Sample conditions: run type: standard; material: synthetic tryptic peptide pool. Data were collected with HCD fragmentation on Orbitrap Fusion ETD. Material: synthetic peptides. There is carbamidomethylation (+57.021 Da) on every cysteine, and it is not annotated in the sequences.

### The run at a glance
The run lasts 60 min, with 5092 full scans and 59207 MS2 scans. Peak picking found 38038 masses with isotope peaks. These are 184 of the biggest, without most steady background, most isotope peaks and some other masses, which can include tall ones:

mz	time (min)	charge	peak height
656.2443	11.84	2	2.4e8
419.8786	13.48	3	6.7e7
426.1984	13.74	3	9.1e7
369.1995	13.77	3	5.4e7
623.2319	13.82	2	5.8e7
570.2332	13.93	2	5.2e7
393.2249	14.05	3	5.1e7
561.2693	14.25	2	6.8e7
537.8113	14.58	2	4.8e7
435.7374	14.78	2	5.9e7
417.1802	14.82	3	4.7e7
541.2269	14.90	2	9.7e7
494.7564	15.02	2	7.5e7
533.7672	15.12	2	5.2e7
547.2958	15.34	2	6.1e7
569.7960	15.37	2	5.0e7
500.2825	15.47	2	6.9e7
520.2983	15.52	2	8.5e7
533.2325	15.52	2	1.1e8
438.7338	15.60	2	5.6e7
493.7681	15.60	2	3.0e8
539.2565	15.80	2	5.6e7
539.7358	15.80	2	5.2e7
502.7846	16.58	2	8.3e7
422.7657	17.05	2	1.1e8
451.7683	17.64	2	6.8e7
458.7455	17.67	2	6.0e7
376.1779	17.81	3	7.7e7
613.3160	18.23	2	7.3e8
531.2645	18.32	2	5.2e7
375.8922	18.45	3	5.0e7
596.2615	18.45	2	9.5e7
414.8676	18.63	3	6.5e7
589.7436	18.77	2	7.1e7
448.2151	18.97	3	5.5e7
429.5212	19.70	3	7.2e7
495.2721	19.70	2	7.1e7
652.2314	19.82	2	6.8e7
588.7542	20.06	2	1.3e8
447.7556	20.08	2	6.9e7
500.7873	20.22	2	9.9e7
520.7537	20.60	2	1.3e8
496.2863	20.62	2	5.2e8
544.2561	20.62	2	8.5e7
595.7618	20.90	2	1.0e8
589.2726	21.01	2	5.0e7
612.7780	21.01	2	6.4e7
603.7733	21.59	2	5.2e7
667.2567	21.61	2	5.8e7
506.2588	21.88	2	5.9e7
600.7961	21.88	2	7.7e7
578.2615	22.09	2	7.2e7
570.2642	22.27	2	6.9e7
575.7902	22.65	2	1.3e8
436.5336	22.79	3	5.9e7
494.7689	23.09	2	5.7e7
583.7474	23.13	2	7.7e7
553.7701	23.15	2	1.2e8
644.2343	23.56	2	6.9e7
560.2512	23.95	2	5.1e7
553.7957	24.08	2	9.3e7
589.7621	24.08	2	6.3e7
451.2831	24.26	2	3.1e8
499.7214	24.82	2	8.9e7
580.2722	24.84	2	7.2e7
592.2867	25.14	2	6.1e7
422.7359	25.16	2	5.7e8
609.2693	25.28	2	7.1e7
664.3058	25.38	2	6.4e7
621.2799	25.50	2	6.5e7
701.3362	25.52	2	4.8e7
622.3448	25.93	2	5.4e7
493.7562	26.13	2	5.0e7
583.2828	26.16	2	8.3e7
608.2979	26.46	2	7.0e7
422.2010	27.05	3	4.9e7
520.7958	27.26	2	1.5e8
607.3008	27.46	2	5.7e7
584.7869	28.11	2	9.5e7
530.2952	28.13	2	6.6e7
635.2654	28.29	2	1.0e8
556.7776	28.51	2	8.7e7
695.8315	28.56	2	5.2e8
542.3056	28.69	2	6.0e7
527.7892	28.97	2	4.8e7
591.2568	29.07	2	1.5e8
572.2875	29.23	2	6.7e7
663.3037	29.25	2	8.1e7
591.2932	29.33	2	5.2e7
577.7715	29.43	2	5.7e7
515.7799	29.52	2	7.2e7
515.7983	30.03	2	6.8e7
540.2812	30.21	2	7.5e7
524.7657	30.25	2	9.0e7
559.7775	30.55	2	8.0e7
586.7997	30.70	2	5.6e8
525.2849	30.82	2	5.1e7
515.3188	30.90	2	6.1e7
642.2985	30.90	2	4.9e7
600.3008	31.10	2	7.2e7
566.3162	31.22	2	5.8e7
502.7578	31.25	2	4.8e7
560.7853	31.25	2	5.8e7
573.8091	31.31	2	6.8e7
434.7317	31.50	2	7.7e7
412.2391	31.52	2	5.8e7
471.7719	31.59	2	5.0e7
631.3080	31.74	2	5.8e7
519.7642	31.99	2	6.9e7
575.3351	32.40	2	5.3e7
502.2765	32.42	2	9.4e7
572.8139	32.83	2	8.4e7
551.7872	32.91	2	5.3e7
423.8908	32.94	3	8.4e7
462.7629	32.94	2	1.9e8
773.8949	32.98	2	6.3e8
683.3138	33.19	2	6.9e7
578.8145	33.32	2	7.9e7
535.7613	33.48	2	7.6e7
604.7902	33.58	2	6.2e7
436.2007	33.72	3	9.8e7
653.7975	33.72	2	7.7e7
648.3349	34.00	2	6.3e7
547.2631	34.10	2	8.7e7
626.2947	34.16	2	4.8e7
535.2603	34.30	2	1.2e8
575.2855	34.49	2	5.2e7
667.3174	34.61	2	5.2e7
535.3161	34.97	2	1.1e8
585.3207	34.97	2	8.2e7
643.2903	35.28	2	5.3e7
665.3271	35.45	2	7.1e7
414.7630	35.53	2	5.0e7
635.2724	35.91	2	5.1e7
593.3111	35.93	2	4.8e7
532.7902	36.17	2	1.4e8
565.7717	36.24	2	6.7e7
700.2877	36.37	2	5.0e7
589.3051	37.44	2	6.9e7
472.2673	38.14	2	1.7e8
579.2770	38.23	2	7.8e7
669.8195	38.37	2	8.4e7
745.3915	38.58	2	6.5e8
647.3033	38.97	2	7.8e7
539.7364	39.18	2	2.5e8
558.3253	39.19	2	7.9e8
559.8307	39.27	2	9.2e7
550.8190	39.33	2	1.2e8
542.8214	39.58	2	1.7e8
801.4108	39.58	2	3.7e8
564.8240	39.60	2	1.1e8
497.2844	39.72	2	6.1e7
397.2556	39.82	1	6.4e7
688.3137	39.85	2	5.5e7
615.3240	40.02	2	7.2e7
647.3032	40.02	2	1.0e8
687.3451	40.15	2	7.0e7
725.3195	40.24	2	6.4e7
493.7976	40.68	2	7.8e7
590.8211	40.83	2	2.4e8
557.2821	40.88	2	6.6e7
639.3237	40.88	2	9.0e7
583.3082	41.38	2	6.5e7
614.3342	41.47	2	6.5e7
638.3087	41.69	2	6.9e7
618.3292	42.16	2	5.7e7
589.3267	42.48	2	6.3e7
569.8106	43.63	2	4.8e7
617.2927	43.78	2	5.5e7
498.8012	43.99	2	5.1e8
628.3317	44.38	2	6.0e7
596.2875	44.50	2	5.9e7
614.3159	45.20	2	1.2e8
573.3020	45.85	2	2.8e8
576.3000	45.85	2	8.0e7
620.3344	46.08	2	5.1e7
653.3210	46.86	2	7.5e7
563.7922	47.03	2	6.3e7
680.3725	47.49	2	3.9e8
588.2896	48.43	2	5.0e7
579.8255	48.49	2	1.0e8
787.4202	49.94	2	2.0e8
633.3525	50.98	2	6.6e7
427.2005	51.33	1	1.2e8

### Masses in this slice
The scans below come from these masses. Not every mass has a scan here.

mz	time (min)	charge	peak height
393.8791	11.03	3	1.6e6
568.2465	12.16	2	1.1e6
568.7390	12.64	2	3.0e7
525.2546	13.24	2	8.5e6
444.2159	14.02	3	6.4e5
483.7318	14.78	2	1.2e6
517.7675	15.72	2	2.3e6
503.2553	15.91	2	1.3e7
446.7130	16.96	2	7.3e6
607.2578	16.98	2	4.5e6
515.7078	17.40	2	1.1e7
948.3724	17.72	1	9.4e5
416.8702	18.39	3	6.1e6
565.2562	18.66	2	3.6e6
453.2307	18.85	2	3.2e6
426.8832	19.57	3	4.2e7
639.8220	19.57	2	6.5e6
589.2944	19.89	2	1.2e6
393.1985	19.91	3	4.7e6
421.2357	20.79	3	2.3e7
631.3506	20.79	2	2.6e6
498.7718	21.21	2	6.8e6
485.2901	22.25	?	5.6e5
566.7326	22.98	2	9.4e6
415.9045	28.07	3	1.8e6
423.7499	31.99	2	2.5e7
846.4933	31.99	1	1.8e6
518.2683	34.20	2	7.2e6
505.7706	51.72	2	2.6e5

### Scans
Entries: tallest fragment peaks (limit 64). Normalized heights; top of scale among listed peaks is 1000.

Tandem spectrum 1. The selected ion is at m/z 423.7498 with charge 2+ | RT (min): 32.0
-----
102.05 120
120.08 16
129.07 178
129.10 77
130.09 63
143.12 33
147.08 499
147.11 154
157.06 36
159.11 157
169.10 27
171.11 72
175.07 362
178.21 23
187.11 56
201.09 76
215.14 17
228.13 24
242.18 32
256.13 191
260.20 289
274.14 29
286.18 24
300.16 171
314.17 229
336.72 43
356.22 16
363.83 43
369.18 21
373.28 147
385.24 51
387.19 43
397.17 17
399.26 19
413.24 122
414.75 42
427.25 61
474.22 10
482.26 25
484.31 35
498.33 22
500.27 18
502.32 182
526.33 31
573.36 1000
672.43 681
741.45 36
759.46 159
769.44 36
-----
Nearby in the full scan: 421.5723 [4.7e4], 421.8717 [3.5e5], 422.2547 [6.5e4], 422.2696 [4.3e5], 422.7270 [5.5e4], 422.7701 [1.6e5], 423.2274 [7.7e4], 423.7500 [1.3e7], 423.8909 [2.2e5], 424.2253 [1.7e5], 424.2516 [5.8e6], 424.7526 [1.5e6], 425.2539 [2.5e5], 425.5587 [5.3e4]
Assigned peaks:
147.11 → y_1+
260.20 → y_2+
373.28 → y_3+
502.32 → y_4+
573.36 → y_5+
672.43 → y_6+
336.72 → y_6++
759.46 → y_7+
175.07 → b_2+
274.14 → b_3+
474.22 → b_5+
129.10 → y_1-H2O+
130.09 → y_1-NH3+
242.18 → y_2-H2O+
484.31 → y_4-H2O+
741.45 → y_7-H2O+
157.06 → b_2-H2O+
256.13 → b_3-H2O+
147.08 → a_2+
414.75 → parent-H2O++
143.12 → int VA-CO
159.11 → int SV-CO
169.10 → int SV-H2O
171.11 → int VA
187.11 → int SV
201.09 → int AE
300.16 → int VAE
314.17 → int AEI
356.22 → int EIL
387.19 → int SVAE
413.24 → int VAEI
427.25 → int AEIL
102.05 → imm(E)
Candidate sequences:
#1 SSVAEILK (99%)

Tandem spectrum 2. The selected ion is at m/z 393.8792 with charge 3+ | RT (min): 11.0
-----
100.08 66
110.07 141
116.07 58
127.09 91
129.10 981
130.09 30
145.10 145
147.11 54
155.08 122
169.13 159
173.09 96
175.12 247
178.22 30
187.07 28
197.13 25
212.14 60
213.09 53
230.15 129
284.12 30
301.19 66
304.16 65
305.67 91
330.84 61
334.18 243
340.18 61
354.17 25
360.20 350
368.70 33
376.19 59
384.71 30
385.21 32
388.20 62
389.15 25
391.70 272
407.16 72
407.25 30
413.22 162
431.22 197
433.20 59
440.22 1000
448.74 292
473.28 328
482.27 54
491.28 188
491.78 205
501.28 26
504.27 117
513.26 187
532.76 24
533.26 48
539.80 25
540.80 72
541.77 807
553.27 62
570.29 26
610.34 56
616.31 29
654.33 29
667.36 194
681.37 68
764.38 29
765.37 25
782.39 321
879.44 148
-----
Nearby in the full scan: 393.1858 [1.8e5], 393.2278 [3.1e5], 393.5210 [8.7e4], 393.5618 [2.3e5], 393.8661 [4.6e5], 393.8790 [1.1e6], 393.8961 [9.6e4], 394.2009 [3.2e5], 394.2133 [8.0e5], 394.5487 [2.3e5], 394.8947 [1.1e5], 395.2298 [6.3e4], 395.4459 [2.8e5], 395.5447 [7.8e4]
Assigned peaks:
175.12 → y_1+
765.37 → y_7-H2O+
388.20 → parent-NH3+++
110.07 → imm(H)
Candidate sequences:
#1 VVTPDGHGKNR (60%)
#2 GPGPREAVPSGR (15%)

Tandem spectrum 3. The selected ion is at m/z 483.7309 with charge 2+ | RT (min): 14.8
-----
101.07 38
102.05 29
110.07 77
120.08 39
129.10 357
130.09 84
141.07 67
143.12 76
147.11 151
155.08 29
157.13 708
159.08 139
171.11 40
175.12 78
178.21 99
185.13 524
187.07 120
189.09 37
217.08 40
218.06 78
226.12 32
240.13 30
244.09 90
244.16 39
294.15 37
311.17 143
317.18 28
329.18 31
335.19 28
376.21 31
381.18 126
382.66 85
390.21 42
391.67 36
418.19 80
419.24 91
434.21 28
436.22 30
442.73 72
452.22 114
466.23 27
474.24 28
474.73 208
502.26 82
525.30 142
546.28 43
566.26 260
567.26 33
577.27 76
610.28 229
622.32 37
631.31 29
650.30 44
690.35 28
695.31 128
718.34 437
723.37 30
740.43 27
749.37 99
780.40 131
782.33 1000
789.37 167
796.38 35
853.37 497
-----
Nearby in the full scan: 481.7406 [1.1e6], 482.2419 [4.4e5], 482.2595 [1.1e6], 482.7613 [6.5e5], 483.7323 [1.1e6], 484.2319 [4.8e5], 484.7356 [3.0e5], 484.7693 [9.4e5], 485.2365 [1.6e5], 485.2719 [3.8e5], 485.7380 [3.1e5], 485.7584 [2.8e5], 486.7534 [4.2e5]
Assigned peaks:
147.11 → y_1+
294.15 → y_2+
381.18 → y_3+
452.22 → y_4+
566.26 → y_5+
695.31 → y_6+
782.33 → y_7+
391.67 → y_7++
853.37 → y_8+
185.13 → b_2+
129.10 → y_1-H2O+
130.09 → y_1-NH3+
317.18 → y_3-CH4SO+
434.21 → y_4-H2O+
502.26 → y_5-CH4SO+
718.34 → y_7-CH4SO+
382.66 → y_7-H2O++
789.37 → y_8-CH4SO+
418.19 → y_8-H2O++
157.13 → a_2+
244.16 → a_3+
474.73 → parent-H2O++
141.07 → int AS-H2O
159.08 → int AS
189.09 → int SE-CO
217.08 → int SE
244.09 → int EN
102.05 → imm(E)
567.26 → y_5+ isotope
Candidate sequences:
#1 LASENASM(+15.99)K (99%)

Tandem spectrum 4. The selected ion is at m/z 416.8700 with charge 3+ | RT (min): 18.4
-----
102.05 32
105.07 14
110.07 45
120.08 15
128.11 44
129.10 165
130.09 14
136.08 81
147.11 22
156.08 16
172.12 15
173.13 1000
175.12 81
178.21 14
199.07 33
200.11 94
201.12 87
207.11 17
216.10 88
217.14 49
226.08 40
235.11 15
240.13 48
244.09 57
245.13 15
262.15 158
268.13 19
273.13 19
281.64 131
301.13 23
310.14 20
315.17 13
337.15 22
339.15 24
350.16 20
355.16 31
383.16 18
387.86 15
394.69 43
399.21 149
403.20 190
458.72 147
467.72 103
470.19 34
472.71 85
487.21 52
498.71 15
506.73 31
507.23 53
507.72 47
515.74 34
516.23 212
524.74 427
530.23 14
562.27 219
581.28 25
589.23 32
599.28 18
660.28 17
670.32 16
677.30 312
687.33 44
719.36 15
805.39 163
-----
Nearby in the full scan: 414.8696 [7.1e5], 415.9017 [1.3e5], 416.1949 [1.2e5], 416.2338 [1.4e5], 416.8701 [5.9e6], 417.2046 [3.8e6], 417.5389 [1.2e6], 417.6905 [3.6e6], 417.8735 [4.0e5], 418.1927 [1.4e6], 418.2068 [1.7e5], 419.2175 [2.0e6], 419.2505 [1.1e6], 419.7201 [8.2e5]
Assigned peaks:
175.12 → y_1+
262.15 → y_2+
399.21 → y_3+
200.11 → y_3++
562.27 → y_4+
281.64 → y_4++
677.30 → y_5+
339.15 → y_5++
805.39 → y_6+
403.20 → y_6++
467.72 → y_7++
524.74 → y_8++
350.16 → y_8+++
581.28 → y_9++
387.86 → y_9+++
201.12 → b_2+
315.17 → b_3+
687.33 → b_6+
273.13 → y_4-NH3++
660.28 → y_5-NH3+
394.69 → y_6-NH3++
458.72 → y_7-H2O++
515.74 → y_8-H2O++
516.23 → y_8-NH3++
173.13 → a_2+
216.10 → int NE-CO
226.08 → int NE-H2O
244.09 → int NE
301.13 → int YH
487.21 → int NEKD
102.05 → imm(E)
110.07 → imm(H)
136.08 → imm(Y)
Candidate sequences:
#1 SINEKDYHSR (99%)

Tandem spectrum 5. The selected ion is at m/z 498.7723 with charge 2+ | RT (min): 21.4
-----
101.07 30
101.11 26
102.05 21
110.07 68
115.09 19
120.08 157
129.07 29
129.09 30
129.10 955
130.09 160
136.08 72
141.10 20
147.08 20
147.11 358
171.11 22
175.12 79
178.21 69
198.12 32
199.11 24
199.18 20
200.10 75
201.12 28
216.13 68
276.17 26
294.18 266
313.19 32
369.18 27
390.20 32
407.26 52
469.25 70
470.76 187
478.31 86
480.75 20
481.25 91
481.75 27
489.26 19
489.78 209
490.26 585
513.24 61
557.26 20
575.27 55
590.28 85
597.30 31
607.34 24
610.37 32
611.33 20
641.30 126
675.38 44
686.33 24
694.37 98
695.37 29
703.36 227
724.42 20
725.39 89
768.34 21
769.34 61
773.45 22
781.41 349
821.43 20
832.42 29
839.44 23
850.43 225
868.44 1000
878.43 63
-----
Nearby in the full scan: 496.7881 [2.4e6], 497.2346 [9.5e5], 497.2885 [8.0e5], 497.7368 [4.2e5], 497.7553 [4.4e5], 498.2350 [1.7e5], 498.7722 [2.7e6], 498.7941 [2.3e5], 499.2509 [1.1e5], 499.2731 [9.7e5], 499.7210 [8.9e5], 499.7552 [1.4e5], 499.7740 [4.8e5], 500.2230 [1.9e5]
Assigned peaks:
147.11 → y_1+
294.18 → y_2+
407.26 → y_3+
478.31 → y_4+
607.34 → y_5+
694.37 → y_6+
781.41 → y_7+
868.44 → y_8+
216.13 → b_2+
590.28 → b_6+
703.36 → b_7+
850.43 → b_8+
129.10 → y_1-H2O+
130.09 → y_1-NH3+
276.17 → y_2-H2O+
198.12 → b_2-H2O+
199.11 → b_2-NH3+
686.33 → b_7-NH3+
832.42 → b_8-H2O+
101.11 → a_1+
490.26 → parent-NH3++
102.05 → imm(E)
120.08 → imm(F)
695.37 → y_6+ isotope
Candidate sequences:
#1 KSSSEALFK (99%)

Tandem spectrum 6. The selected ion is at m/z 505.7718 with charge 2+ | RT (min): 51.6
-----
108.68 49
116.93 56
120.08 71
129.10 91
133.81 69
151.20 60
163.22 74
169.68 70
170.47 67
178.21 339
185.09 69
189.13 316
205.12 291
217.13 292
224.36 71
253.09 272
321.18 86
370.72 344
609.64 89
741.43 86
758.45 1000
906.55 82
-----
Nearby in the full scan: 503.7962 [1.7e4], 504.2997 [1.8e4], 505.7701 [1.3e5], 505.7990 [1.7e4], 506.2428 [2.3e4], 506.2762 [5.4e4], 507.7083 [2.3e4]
Assigned peaks: no assignments
Candidate sequences: no reliable match

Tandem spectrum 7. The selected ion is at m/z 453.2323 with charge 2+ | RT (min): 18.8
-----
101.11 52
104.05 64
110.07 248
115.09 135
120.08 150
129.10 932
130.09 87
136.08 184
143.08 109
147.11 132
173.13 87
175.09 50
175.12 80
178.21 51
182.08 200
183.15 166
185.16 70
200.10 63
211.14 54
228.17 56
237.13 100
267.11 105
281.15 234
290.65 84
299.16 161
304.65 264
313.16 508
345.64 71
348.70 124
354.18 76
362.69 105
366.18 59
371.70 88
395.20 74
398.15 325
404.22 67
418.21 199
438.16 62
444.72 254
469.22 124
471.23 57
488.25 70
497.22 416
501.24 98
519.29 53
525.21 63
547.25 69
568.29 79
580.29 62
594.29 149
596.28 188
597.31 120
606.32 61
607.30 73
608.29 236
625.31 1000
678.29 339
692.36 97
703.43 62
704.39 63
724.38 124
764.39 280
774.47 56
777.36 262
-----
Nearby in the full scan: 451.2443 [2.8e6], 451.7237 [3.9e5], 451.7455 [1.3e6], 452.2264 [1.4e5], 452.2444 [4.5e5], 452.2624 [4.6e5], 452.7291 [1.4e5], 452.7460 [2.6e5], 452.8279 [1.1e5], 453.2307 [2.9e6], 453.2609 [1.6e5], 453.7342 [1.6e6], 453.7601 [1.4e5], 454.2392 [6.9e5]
Assigned peaks:
182.08 → y_1+
281.15 → y_2+
418.21 → y_3+
547.25 → y_4+
678.29 → y_5+
777.36 → y_6+
228.17 → b_2+
488.25 → b_4+
625.31 → b_5+
313.16 → b_5++
724.38 → b_6+
362.69 → b_6++
211.14 → b_2-NH3+
471.23 → b_4-NH3+
607.30 → b_5-H2O+
608.29 → b_5-NH3+
304.65 → b_5-NH3++
354.18 → b_6-NH3++
101.11 → a_1+
597.31 → a_5+
444.72 → parent-NH3++
237.13 → int HV
267.11 → int EH
366.18 → int EHV
398.15 → int MEH
497.22 → int VMEH
104.05 → imm(M)
110.07 → imm(H)
136.08 → imm(Y)
Candidate sequences:
#1 KVMEHVY (99%)

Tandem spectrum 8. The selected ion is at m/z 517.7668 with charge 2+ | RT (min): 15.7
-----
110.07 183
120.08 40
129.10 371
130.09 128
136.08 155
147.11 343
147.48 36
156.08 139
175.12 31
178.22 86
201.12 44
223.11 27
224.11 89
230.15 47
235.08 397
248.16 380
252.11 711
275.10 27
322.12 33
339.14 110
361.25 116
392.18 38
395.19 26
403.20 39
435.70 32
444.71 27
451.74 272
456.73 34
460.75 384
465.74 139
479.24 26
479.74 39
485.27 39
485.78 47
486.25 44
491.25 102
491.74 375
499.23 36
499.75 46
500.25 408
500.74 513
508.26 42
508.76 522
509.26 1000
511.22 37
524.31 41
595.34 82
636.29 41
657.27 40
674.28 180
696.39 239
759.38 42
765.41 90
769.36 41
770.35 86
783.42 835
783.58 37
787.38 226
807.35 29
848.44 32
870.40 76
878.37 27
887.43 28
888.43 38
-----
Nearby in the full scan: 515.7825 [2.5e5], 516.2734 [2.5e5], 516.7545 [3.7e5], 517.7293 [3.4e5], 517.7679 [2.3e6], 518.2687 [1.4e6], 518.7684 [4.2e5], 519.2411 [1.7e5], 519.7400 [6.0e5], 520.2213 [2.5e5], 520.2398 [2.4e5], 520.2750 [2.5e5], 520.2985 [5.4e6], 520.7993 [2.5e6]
Assigned peaks:
147.11 → y_1+
248.16 → y_2+
361.25 → y_3+
524.31 → y_4+
595.34 → y_5+
696.39 → y_6+
783.42 → y_7+
460.75 → y_8++
252.11 → b_2+
339.14 → b_3+
511.22 → b_5+
674.28 → b_6+
787.38 → b_7+
888.43 → b_8+
444.71 → b_8++
129.10 → y_1-H2O+
130.09 → y_1-NH3+
230.15 → y_2-H2O+
765.41 → y_7-H2O+
451.74 → y_8-H2O++
235.08 → b_2-NH3+
322.12 → b_3-NH3+
657.27 → b_6-NH3+
769.36 → b_7-H2O+
770.35 → b_7-NH3+
870.40 → b_8-H2O+
224.11 → a_2+
759.38 → a_7+
508.76 → parent-H2O++
509.26 → parent-NH3++
110.07 → imm(H)
136.08 → imm(Y)
Candidate sequences:
#1 NHSTAYLTK (99%)

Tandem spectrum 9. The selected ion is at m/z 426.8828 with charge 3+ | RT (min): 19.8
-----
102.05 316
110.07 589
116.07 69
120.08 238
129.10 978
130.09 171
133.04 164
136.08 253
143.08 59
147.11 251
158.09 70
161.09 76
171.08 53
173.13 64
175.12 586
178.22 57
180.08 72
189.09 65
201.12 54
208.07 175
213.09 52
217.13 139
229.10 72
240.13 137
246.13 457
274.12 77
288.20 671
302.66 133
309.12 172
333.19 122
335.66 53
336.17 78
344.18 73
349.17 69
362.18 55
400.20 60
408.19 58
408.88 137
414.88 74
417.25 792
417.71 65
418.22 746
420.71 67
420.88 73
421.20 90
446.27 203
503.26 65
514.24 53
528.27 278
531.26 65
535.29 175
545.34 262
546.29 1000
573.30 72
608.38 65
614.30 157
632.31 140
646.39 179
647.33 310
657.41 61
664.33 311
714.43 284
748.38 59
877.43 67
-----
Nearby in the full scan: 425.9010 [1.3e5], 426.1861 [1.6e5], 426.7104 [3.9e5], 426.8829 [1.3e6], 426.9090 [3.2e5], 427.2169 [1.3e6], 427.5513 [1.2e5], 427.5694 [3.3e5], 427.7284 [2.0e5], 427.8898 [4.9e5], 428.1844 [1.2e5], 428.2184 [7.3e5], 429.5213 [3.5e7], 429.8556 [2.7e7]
Assigned peaks:
175.12 → y_1+
288.20 → y_2+
417.25 → y_3+
546.29 → y_4+
647.33 → y_5+
748.38 → y_6+
877.43 → y_7+
503.26 → y_8++
274.12 → b_2+
531.26 → b_4+
632.31 → b_5+
158.09 → y_1-NH3+
528.27 → y_4-H2O+
614.30 → b_5-H2O+
133.04 → a_1+
246.13 → a_2+
420.88 → parent-H2O+++
421.20 → parent-NH3+++
102.05 → imm(E)
Candidate sequences:
#1 CLKETTEEIR (99%)

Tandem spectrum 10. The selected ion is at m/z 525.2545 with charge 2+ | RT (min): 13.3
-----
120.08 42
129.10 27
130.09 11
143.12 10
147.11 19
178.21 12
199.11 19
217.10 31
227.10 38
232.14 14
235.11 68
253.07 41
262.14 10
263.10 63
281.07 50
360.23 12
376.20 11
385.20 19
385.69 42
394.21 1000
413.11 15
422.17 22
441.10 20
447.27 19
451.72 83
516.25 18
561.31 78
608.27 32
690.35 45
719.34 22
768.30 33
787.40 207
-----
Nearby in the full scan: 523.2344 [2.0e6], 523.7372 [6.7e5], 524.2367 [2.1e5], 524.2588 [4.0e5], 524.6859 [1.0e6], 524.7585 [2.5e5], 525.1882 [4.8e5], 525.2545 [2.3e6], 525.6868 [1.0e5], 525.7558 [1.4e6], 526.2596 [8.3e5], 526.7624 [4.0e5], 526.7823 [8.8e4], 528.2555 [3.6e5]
Assigned peaks:
232.14 → y_2+
360.23 → y_3+
447.27 → y_4+
561.31 → y_5+
690.35 → y_6+
787.40 → y_7+
394.21 → y_7++
451.72 → y_8++
263.10 → b_2+
385.20 → y_7-H2O++
385.69 → y_7-NH3++
235.11 → a_2+
516.25 → parent-H2O++
199.11 → int PE-CO
227.10 → int PE
120.08 → imm(F)
Candidate sequences:
#1 FDPENSKGR (99%)

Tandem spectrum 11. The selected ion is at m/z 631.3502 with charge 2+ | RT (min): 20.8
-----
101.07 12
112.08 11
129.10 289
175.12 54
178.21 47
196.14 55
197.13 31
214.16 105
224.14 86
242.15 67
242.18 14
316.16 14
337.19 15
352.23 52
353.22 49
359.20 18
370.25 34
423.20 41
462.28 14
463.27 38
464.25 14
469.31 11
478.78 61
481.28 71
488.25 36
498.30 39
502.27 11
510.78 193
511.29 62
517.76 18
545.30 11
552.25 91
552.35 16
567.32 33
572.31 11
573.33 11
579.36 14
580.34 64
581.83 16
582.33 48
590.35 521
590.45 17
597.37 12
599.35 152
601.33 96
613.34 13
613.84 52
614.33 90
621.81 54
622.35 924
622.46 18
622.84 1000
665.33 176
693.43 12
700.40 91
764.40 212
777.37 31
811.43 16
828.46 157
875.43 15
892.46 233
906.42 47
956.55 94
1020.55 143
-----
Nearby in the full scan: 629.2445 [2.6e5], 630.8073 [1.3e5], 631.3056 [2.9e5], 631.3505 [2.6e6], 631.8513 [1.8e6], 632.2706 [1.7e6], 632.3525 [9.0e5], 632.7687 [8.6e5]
Assigned peaks:
175.12 → y_1+
423.20 → y_3+
552.25 → y_4+
665.33 → y_5+
764.40 → y_6+
892.46 → y_7+
1020.55 → y_8+
510.78 → y_8++
567.32 → y_9++
242.15 → b_2+
370.25 → b_3+
498.30 → b_4+
597.37 → b_5+
359.20 → y_3-CH4SO+
488.25 → y_4-CH4SO+
601.33 → y_5-CH4SO+
700.40 → y_6-CH4SO+
828.46 → y_7-CH4SO+
875.43 → y_7-NH3+
956.55 → y_8-CH4SO+
478.78 → y_8-CH4SO++
502.27 → y_8-NH3++
224.14 → b_2-H2O+
352.23 → b_3-H2O+
353.22 → b_3-NH3+
481.28 → b_4-NH3+
579.36 → b_5-H2O+
580.34 → b_5-NH3+
693.43 → b_6-NH3+
101.07 → a_1+
214.16 → a_2+
599.35 → parent-CH4SO++
622.35 → parent-H2O++
622.84 → parent-NH3++
242.18 → int LK
469.31 → int LKQV
511.29 → y_8++ isotope
Candidate sequences:
#1 QLKQVIETM(+15.99)R (99%)

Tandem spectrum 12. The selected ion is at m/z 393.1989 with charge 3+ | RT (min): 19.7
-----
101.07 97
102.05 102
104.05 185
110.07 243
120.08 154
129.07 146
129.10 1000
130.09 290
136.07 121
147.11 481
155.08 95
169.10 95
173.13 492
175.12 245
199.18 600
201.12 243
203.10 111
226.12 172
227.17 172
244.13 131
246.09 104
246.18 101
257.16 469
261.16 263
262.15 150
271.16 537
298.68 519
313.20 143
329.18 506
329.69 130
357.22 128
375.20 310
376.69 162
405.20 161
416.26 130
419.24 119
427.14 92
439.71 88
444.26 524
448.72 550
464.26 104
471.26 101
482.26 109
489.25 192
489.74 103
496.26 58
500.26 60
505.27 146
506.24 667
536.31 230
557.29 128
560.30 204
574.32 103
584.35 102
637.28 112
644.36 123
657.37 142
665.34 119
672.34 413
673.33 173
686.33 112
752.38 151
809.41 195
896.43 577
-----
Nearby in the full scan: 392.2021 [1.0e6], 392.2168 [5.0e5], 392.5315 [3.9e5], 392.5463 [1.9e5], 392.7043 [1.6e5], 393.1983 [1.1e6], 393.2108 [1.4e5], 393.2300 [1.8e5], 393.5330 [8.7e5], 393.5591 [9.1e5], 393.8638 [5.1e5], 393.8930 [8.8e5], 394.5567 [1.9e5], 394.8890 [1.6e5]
Assigned peaks:
147.11 → y_1+
261.16 → y_2+
375.20 → y_3+
506.24 → y_4+
637.28 → y_5+
201.12 → b_2+
357.22 → b_3+
444.26 → b_4+
271.16 → b_5++
129.10 → y_1-H2O+
130.09 → y_1-NH3+
244.13 → y_2-NH3+
262.15 → b_5-H2O++
173.13 → a_2+
416.26 → a_4+
104.05 → imm(M)
Candidate sequences:
#1 SLRSPMMNNK (99%)

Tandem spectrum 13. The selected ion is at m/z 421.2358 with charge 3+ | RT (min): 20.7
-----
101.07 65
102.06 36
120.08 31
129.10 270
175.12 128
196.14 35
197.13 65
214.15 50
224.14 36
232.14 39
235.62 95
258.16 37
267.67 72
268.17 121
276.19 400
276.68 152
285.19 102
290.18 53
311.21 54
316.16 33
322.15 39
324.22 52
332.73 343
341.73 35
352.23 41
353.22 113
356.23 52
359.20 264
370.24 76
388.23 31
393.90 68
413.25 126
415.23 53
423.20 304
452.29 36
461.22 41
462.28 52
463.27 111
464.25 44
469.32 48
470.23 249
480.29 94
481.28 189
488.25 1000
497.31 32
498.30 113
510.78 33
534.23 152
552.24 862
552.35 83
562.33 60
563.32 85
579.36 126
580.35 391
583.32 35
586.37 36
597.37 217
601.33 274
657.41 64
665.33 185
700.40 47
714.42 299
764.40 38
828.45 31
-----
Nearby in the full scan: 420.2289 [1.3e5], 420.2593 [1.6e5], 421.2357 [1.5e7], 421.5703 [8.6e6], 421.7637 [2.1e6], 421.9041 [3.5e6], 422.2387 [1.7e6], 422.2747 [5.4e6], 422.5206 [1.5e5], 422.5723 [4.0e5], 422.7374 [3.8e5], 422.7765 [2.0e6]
Same neutral mass as scan 11, in a different charge state and at about the same time. Shared peaks include that scan's b_4+, b_5+, y_1+, y_3+, y_4+, y_5+, y_6+ and y_8++.
Assigned peaks:
175.12 → y_1+
322.15 → y_2+
423.20 → y_3+
552.24 → y_4+
665.33 → y_5+
764.40 → y_6+
510.78 → y_8++
370.24 → b_3+
498.30 → b_4+
597.37 → b_5+
258.16 → y_2-CH4SO+
359.20 → y_3-CH4SO+
488.25 → y_4-CH4SO+
534.23 → y_4-H2O+
601.33 → y_5-CH4SO+
700.40 → y_6-CH4SO+
828.45 → y_7-CH4SO+
224.14 → b_2-H2O+
352.23 → b_3-H2O+
353.22 → b_3-NH3+
480.29 → b_4-H2O+
481.28 → b_4-NH3+
579.36 → b_5-H2O+
580.35 → b_5-NH3+
290.18 → b_5-H2O++
101.07 → a_1+
214.15 → a_2+
415.23 → parent-H2O+++
356.23 → int KQV
469.32 → int LKQV
102.06 → imm(E)
Candidate sequences:
#1 QLKQVIETM(+15.99)R (99%)

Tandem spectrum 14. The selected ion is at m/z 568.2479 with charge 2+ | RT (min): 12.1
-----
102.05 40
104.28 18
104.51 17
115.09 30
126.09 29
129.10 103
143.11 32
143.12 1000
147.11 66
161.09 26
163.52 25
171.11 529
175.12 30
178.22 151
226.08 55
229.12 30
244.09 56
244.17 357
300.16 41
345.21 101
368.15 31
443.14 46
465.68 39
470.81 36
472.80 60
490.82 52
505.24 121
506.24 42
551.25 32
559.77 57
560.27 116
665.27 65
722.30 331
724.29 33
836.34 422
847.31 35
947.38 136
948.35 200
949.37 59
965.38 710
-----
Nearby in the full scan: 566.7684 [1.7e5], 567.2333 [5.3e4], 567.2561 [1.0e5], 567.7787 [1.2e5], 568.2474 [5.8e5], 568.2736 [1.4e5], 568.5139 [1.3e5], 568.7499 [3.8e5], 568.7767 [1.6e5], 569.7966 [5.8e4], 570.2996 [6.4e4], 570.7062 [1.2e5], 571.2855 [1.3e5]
Assigned peaks:
147.11 → y_1+
244.17 → y_2+
345.21 → y_3+
505.24 → y_4+
665.27 → y_5+
722.30 → y_6+
836.34 → y_7+
965.38 → y_8+
171.11 → b_2+
300.16 → b_3+
129.10 → y_1-H2O+
947.38 → y_8-H2O+
948.35 → y_8-NH3+
143.12 → a_2+
226.08 → int EN-H2O
229.12 → int VE
244.09 → int EN
102.05 → imm(E)
506.24 → y_4+ isotope
949.37 → y_8-NH3+ isotope
Candidate sequences:
#1 AVENGCCTPK (99%)

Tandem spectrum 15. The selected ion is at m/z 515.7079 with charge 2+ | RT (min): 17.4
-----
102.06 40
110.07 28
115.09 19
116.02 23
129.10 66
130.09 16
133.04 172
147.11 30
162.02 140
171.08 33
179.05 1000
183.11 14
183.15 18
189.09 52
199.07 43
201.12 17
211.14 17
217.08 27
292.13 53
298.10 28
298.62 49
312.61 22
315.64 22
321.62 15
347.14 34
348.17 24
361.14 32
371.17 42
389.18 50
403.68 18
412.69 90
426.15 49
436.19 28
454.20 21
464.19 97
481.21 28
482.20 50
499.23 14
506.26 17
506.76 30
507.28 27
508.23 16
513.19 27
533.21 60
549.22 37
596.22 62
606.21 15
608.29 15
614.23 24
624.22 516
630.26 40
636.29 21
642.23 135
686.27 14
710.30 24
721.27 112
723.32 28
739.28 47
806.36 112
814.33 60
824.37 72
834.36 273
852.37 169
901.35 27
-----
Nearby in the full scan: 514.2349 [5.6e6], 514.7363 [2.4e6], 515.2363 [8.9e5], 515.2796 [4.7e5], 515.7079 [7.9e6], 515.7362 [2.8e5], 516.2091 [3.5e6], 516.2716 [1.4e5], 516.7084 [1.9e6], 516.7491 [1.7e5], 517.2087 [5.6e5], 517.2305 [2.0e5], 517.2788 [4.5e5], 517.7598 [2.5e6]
Assigned peaks:
179.05 → y_1+
292.13 → y_2+
389.18 → y_3+
549.22 → y_4+
686.27 → y_5+
814.33 → y_7+
217.08 → b_2+
482.20 → b_5+
642.23 → b_6+
321.62 → b_6++
739.28 → b_7+
852.37 → b_8+
371.17 → y_3-H2O+
199.07 → b_2-H2O+
464.19 → b_5-H2O+
624.22 → b_6-H2O+
312.61 → b_6-H2O++
721.27 → b_7-H2O+
361.14 → b_7-H2O++
834.36 → b_8-H2O+
102.06 → a_1+
189.09 → a_2+
454.20 → a_5+
614.23 → a_6+
824.37 → a_8+
183.15 → int PL-CO
211.14 → int PL
298.10 → int HC
426.15 → int GAHC
508.23 → int HCPL
110.07 → imm(H)
133.04 → imm(C(cam))
Candidate sequences:
#1 ESGAHCPLC (99%)

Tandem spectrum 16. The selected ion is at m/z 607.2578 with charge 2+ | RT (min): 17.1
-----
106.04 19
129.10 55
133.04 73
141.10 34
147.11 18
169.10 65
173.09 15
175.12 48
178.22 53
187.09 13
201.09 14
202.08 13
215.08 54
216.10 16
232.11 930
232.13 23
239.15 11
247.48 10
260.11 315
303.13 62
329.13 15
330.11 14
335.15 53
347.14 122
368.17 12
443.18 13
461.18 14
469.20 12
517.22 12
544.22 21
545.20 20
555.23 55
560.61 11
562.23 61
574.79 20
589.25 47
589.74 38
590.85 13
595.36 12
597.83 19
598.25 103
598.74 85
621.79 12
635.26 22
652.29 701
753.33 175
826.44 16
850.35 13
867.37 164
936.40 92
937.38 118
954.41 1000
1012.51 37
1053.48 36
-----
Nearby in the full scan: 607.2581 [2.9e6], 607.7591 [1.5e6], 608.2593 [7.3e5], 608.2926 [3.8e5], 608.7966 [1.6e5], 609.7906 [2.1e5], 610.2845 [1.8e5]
Assigned peaks:
175.12 → y_1+
335.15 → y_2+
555.23 → y_4+
652.29 → y_5+
753.33 → y_6+
867.37 → y_7+
954.41 → y_8+
1053.48 → y_9+
260.11 → b_2+
347.14 → b_3+
461.18 → b_4+
562.23 → b_5+
635.26 → y_5-NH3+
368.17 → y_6-H2O++
850.35 → y_7-NH3+
936.40 → y_8-H2O+
937.38 → y_8-NH3+
469.20 → y_8-NH3++
329.13 → b_3-H2O+
544.22 → b_5-H2O+
545.20 → b_5-NH3+
133.04 → a_1+
232.11 → a_2+
598.25 → parent-H2O++
598.74 → parent-NH3++
202.08 → int SN
216.10 → int NT
303.13 → int SNT
Candidate sequences:
#1 CVSNTPGYCR (99%)

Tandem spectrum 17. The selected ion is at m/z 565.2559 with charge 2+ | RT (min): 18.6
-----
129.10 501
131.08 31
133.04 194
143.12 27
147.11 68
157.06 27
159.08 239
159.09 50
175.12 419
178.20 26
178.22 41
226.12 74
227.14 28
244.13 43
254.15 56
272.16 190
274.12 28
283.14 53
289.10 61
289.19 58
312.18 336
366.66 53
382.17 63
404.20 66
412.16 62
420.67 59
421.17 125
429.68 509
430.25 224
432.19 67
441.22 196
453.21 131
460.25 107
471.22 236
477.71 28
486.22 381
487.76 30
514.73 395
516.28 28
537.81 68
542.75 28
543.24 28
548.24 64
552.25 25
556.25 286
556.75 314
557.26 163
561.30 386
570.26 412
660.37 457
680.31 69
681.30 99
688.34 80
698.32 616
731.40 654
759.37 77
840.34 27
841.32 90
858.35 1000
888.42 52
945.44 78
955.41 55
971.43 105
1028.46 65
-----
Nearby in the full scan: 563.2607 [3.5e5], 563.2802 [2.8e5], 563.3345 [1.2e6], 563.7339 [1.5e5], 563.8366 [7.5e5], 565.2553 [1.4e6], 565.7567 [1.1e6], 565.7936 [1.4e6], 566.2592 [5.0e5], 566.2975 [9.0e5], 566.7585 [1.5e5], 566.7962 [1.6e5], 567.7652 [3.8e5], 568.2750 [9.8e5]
Assigned peaks:
175.12 → y_1+
312.18 → y_2+
441.22 → y_3+
570.26 → y_4+
698.32 → y_5+
858.35 → y_6+
429.68 → y_6++
971.43 → y_7+
486.22 → y_7++
1028.46 → y_8+
514.73 → y_8++
159.08 → b_2+
272.16 → b_3+
432.19 → b_4+
552.25 → y_4-H2O+
680.31 → y_5-H2O+
681.30 → y_5-NH3+
840.34 → y_6-H2O+
841.32 → y_6-NH3+
420.67 → y_6-H2O++
421.17 → y_6-NH3++
477.71 → y_7-NH3++
254.15 → b_3-H2O+
131.08 → a_2+
404.20 → a_4+
556.25 → parent-H2O++
274.12 → int LC
289.10 → int CQ
133.04 → imm(C(cam))
556.75 → parent-H2O++ isotope
557.26 → parent-H2O++ 2nd isotope
Candidate sequences:
#1 TGLCQEEHR (99%)

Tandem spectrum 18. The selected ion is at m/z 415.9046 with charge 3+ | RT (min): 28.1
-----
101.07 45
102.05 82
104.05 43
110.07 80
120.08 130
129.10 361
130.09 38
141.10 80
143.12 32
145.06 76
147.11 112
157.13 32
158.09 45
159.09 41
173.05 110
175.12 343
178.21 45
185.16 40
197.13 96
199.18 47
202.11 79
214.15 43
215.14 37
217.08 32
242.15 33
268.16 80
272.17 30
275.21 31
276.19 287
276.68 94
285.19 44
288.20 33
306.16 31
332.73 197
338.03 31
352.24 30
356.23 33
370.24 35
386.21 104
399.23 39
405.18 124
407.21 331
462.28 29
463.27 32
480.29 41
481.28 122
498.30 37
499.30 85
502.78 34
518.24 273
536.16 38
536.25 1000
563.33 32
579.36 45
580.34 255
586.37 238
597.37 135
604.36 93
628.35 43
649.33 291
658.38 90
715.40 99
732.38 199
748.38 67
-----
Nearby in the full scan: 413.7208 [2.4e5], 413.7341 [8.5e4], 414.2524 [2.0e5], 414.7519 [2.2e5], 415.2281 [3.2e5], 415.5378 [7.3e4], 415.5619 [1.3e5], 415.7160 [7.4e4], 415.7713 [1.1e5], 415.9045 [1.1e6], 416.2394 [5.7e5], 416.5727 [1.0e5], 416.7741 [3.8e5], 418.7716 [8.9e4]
Relative to scan 13, the neutral mass is about 15.99 Da lighter. Shared peaks include scan 13's b_3+, b_4+, b_5+ and y_1+. Shifted by that mass, divided by the ion's charge: scan 13's y_2+ to 306.16, y_3+ to 407.21, y_4+ to 536.25, y_5+ to 649.33, y_8++ to 502.78.
Assigned peaks:
175.12 → y_1+
306.16 → y_2+
407.21 → y_3+
536.25 → y_4+
649.33 → y_5+
502.78 → y_8++
242.15 → b_2+
370.24 → b_3+
498.30 → b_4+
597.37 → b_5+
158.09 → y_1-NH3+
518.24 → y_4-H2O+
352.24 → b_3-H2O+
480.29 → b_4-H2O+
481.28 → b_4-NH3+
579.36 → b_5-H2O+
580.34 → b_5-NH3+
101.07 → a_1+
214.15 → a_2+
356.23 → int KQV
102.05 → imm(E)
104.05 → imm(M)
Candidate sequences:
#1 QLKQVIETMR (99%)

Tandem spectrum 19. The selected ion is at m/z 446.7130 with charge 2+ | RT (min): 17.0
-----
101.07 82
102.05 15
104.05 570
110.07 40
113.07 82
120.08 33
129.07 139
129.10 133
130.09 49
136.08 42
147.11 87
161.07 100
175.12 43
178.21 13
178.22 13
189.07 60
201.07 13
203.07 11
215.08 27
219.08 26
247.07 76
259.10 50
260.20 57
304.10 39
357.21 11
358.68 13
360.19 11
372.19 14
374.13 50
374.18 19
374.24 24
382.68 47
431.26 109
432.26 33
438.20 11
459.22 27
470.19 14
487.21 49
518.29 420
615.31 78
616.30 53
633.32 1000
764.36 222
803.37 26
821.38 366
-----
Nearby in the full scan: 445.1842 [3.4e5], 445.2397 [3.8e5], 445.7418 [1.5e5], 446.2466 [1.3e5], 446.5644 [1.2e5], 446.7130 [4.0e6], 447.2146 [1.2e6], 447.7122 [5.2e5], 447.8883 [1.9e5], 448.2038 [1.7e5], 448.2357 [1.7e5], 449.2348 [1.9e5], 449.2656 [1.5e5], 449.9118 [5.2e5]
Assigned peaks:
147.11 → y_1+
260.20 → y_2+
374.24 → y_3+
431.26 → y_4+
518.29 → y_5+
633.32 → y_6+
764.36 → y_7+
382.68 → y_7++
821.38 → y_8+
129.07 → b_2+
129.10 → y_1-H2O+
130.09 → y_1-NH3+
357.21 → y_3-NH3+
615.31 → y_6-H2O+
616.30 → y_6-NH3+
803.37 → y_8-H2O+
101.07 → a_2+
438.20 → parent-NH3++
161.07 → int GM-CO
189.07 → int GM
203.07 → int DS
219.08 → int MD-CO
247.07 → int MD
259.10 → int SGN
304.10 → int GMD
372.19 → int SGNL
374.13 → int DSGN
104.05 → imm(M)
432.26 → y_4+ isotope
Candidate sequences:
#1 AGMDSGNLK (99%)

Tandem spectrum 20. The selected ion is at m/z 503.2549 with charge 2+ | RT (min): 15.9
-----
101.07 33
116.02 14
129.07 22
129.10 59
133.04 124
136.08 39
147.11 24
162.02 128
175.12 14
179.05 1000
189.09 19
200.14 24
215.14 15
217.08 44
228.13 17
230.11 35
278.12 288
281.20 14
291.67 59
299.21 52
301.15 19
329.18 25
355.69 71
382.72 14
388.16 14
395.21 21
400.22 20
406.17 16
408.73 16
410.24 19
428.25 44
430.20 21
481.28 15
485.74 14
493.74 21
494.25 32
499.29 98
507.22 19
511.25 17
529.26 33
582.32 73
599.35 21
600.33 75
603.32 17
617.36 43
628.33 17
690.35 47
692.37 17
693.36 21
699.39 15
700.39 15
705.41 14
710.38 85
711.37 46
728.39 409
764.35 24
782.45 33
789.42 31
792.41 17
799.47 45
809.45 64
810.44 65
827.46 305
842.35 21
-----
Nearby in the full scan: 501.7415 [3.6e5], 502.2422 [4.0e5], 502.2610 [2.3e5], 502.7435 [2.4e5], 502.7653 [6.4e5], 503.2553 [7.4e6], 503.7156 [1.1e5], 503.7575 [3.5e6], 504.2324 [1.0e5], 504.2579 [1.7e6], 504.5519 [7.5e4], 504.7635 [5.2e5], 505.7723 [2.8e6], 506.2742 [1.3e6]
Assigned peaks:
179.05 → y_1+
278.12 → y_2+
406.17 → y_3+
507.22 → y_4+
200.14 → b_2+
299.21 → b_3+
428.25 → b_4+
499.29 → b_5+
600.33 → b_6+
728.39 → b_7+
827.46 → b_8+
388.16 → y_3-H2O+
281.20 → b_3-H2O+
410.24 → b_4-H2O+
481.28 → b_5-H2O+
582.32 → b_6-H2O+
291.67 → b_6-H2O++
710.38 → b_7-H2O+
355.69 → b_7-H2O++
809.45 → b_8-H2O+
810.44 → b_8-NH3+
700.39 → a_7+
799.47 → a_8+
494.25 → parent-H2O++
228.13 → int QV
230.11 → int TQ
301.15 → int ATQ
329.18 → int TQV
400.22 → int ATQV
430.20 → int EATQ
101.07 → imm(Q)
133.04 → imm(C(cam))
711.37 → b_7-H2O+ isotope
Candidate sequences:
#1 KAVEATQVC (99%)

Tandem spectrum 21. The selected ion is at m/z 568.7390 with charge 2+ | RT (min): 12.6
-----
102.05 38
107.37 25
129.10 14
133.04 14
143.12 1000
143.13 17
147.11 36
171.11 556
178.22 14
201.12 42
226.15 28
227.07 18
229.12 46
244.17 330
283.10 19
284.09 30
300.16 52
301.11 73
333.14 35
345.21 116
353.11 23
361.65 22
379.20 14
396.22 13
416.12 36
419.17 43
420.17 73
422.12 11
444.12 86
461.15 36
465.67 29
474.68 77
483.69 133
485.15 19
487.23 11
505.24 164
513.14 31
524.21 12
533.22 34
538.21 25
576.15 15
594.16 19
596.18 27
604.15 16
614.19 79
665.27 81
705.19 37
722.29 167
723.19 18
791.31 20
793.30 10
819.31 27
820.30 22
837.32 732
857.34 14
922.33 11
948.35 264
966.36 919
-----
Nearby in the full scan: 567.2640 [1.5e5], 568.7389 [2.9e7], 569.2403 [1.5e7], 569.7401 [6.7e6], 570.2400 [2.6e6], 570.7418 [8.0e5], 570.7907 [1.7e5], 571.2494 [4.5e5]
Against scan 14, this peptide measures about 0.98 Da heavier. The peaks in common include that scan's b_2+, b_3+, y_1+, y_2+, y_3+, y_4+, y_5+ and y_6+. Moved by the same mass: that scan's y_7+ to 837.32, y_8+ to 966.36.
Assigned peaks:
147.11 → y_1+
244.17 → y_2+
345.21 → y_3+
505.24 → y_4+
665.27 → y_5+
333.14 → y_5++
722.29 → y_6+
361.65 → y_6++
837.32 → y_7+
419.17 → y_7++
966.36 → y_8+
483.69 → y_8++
533.22 → y_9++
171.11 → b_2+
300.16 → b_3+
129.10 → y_1-H2O+
226.15 → y_2-H2O+
487.23 → y_4-H2O+
819.31 → y_7-H2O+
820.30 → y_7-NH3+
948.35 → y_8-H2O+
474.68 → y_8-H2O++
524.21 → y_9-H2O++
143.12 → a_2+
201.12 → int VE-CO
229.12 → int VE
102.05 → imm(E)
133.04 → imm(C(cam))
Candidate sequences:
#1 AVEN(+0.98)GCCTPK (99%)

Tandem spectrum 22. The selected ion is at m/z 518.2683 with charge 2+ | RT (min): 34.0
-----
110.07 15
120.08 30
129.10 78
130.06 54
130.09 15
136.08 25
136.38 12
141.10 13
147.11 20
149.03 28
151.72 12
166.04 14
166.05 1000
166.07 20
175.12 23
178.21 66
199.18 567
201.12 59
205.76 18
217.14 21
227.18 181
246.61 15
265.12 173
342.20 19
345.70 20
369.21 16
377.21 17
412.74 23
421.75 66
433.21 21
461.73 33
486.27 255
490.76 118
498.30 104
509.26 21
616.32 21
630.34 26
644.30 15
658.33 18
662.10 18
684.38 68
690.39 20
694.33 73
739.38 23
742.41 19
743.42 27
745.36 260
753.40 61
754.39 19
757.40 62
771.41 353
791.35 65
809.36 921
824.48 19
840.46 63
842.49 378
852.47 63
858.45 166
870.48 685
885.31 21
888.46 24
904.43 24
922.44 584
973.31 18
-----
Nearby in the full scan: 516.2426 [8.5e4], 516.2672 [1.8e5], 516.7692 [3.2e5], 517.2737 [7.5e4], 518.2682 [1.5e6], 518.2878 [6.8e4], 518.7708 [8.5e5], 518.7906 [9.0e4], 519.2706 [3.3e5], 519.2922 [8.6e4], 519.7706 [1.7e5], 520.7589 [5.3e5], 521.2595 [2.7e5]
Assigned peaks:
166.05 → y_1+
265.12 → y_2+
694.33 → y_5+
809.36 → y_6+
922.44 → y_7+
461.73 → y_7++
227.18 → b_2+
342.20 → b_3+
498.30 → b_4+
684.38 → b_5+
771.41 → b_6+
870.48 → b_7+
201.12 → y_2-CH4SO+
630.34 → y_5-CH4SO+
745.36 → y_6-CH4SO+
791.35 → y_6-H2O+
858.45 → y_7-CH4SO+
904.43 → y_7-H2O+
753.40 → b_6-H2O+
754.39 → b_6-NH3+
377.21 → b_6-H2O++
852.47 → b_7-H2O+
199.18 → a_2+
743.42 → a_6+
842.49 → a_7+
486.27 → parent-CH4SO++
509.26 → parent-H2O++
Candidate sequences:
#1 ILDRWSVM(+15.99) (99%)

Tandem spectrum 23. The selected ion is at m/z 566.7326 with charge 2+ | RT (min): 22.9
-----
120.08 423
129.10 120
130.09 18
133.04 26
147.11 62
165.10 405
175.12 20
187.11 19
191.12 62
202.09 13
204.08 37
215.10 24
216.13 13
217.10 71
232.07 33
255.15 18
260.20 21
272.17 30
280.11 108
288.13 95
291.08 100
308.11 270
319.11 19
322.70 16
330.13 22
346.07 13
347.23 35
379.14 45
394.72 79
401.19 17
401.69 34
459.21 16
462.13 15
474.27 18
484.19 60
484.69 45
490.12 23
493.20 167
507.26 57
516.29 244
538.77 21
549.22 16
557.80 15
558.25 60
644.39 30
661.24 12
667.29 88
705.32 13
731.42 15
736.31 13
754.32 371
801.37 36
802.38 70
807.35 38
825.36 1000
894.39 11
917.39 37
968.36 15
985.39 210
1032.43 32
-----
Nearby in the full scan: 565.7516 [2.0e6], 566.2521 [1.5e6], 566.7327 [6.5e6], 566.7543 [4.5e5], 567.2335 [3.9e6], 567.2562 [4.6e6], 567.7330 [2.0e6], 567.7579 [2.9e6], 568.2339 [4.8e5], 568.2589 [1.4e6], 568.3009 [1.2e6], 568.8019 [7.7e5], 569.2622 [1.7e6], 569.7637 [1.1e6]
Assigned peaks:
147.11 → y_1+
260.20 → y_2+
347.23 → y_3+
507.26 → y_4+
667.29 → y_5+
754.32 → y_6+
825.36 → y_7+
985.39 → y_8+
493.20 → y_8++
308.11 → b_2+
379.14 → b_3+
129.10 → y_1-H2O+
130.09 → y_1-NH3+
736.31 → y_6-H2O+
807.35 → y_7-H2O+
484.19 → y_8-H2O++
484.69 → y_8-NH3++
280.11 → a_2+
204.08 → int CA-CO
232.07 → int CA
319.11 → int CAS
120.08 → imm(F)
133.04 → imm(C(cam))
Candidate sequences:
#1 FCASCCSLK (99%)

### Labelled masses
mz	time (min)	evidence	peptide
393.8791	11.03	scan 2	VVTPDGHGKNR (uncertain)
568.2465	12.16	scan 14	AVENGCCTPK
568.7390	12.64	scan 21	AVEN(+0.98)GCCTPK
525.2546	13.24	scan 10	FDPENSKGR
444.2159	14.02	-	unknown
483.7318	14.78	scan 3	LASENASM(+15.99)K
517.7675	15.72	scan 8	NHSTAYLTK
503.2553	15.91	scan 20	KAVEATQVC
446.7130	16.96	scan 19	AGMDSGNLK
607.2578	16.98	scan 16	CVSNTPGYCR
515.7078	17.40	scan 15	ESGAHCPLC
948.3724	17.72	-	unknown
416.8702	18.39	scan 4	SINEKDYHSR
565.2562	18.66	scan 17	TGLCQEEHR
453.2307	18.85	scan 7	KVMEHVY
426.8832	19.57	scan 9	CLKETTEEIR
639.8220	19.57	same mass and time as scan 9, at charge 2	CLKETTEEIR
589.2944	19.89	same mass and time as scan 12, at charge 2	SLRSPMMNNK
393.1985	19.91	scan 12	SLRSPMMNNK
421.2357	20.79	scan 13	QLKQVIETM(+15.99)R
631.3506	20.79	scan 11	QLKQVIETM(+15.99)R
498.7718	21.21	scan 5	KSSSEALFK
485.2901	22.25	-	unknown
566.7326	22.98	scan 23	FCASCCSLK
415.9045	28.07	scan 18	QLKQVIETMR
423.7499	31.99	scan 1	SSVAEILK
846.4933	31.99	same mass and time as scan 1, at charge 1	SSVAEILK
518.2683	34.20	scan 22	ILDRWSVM(+15.99)
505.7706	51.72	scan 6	unknown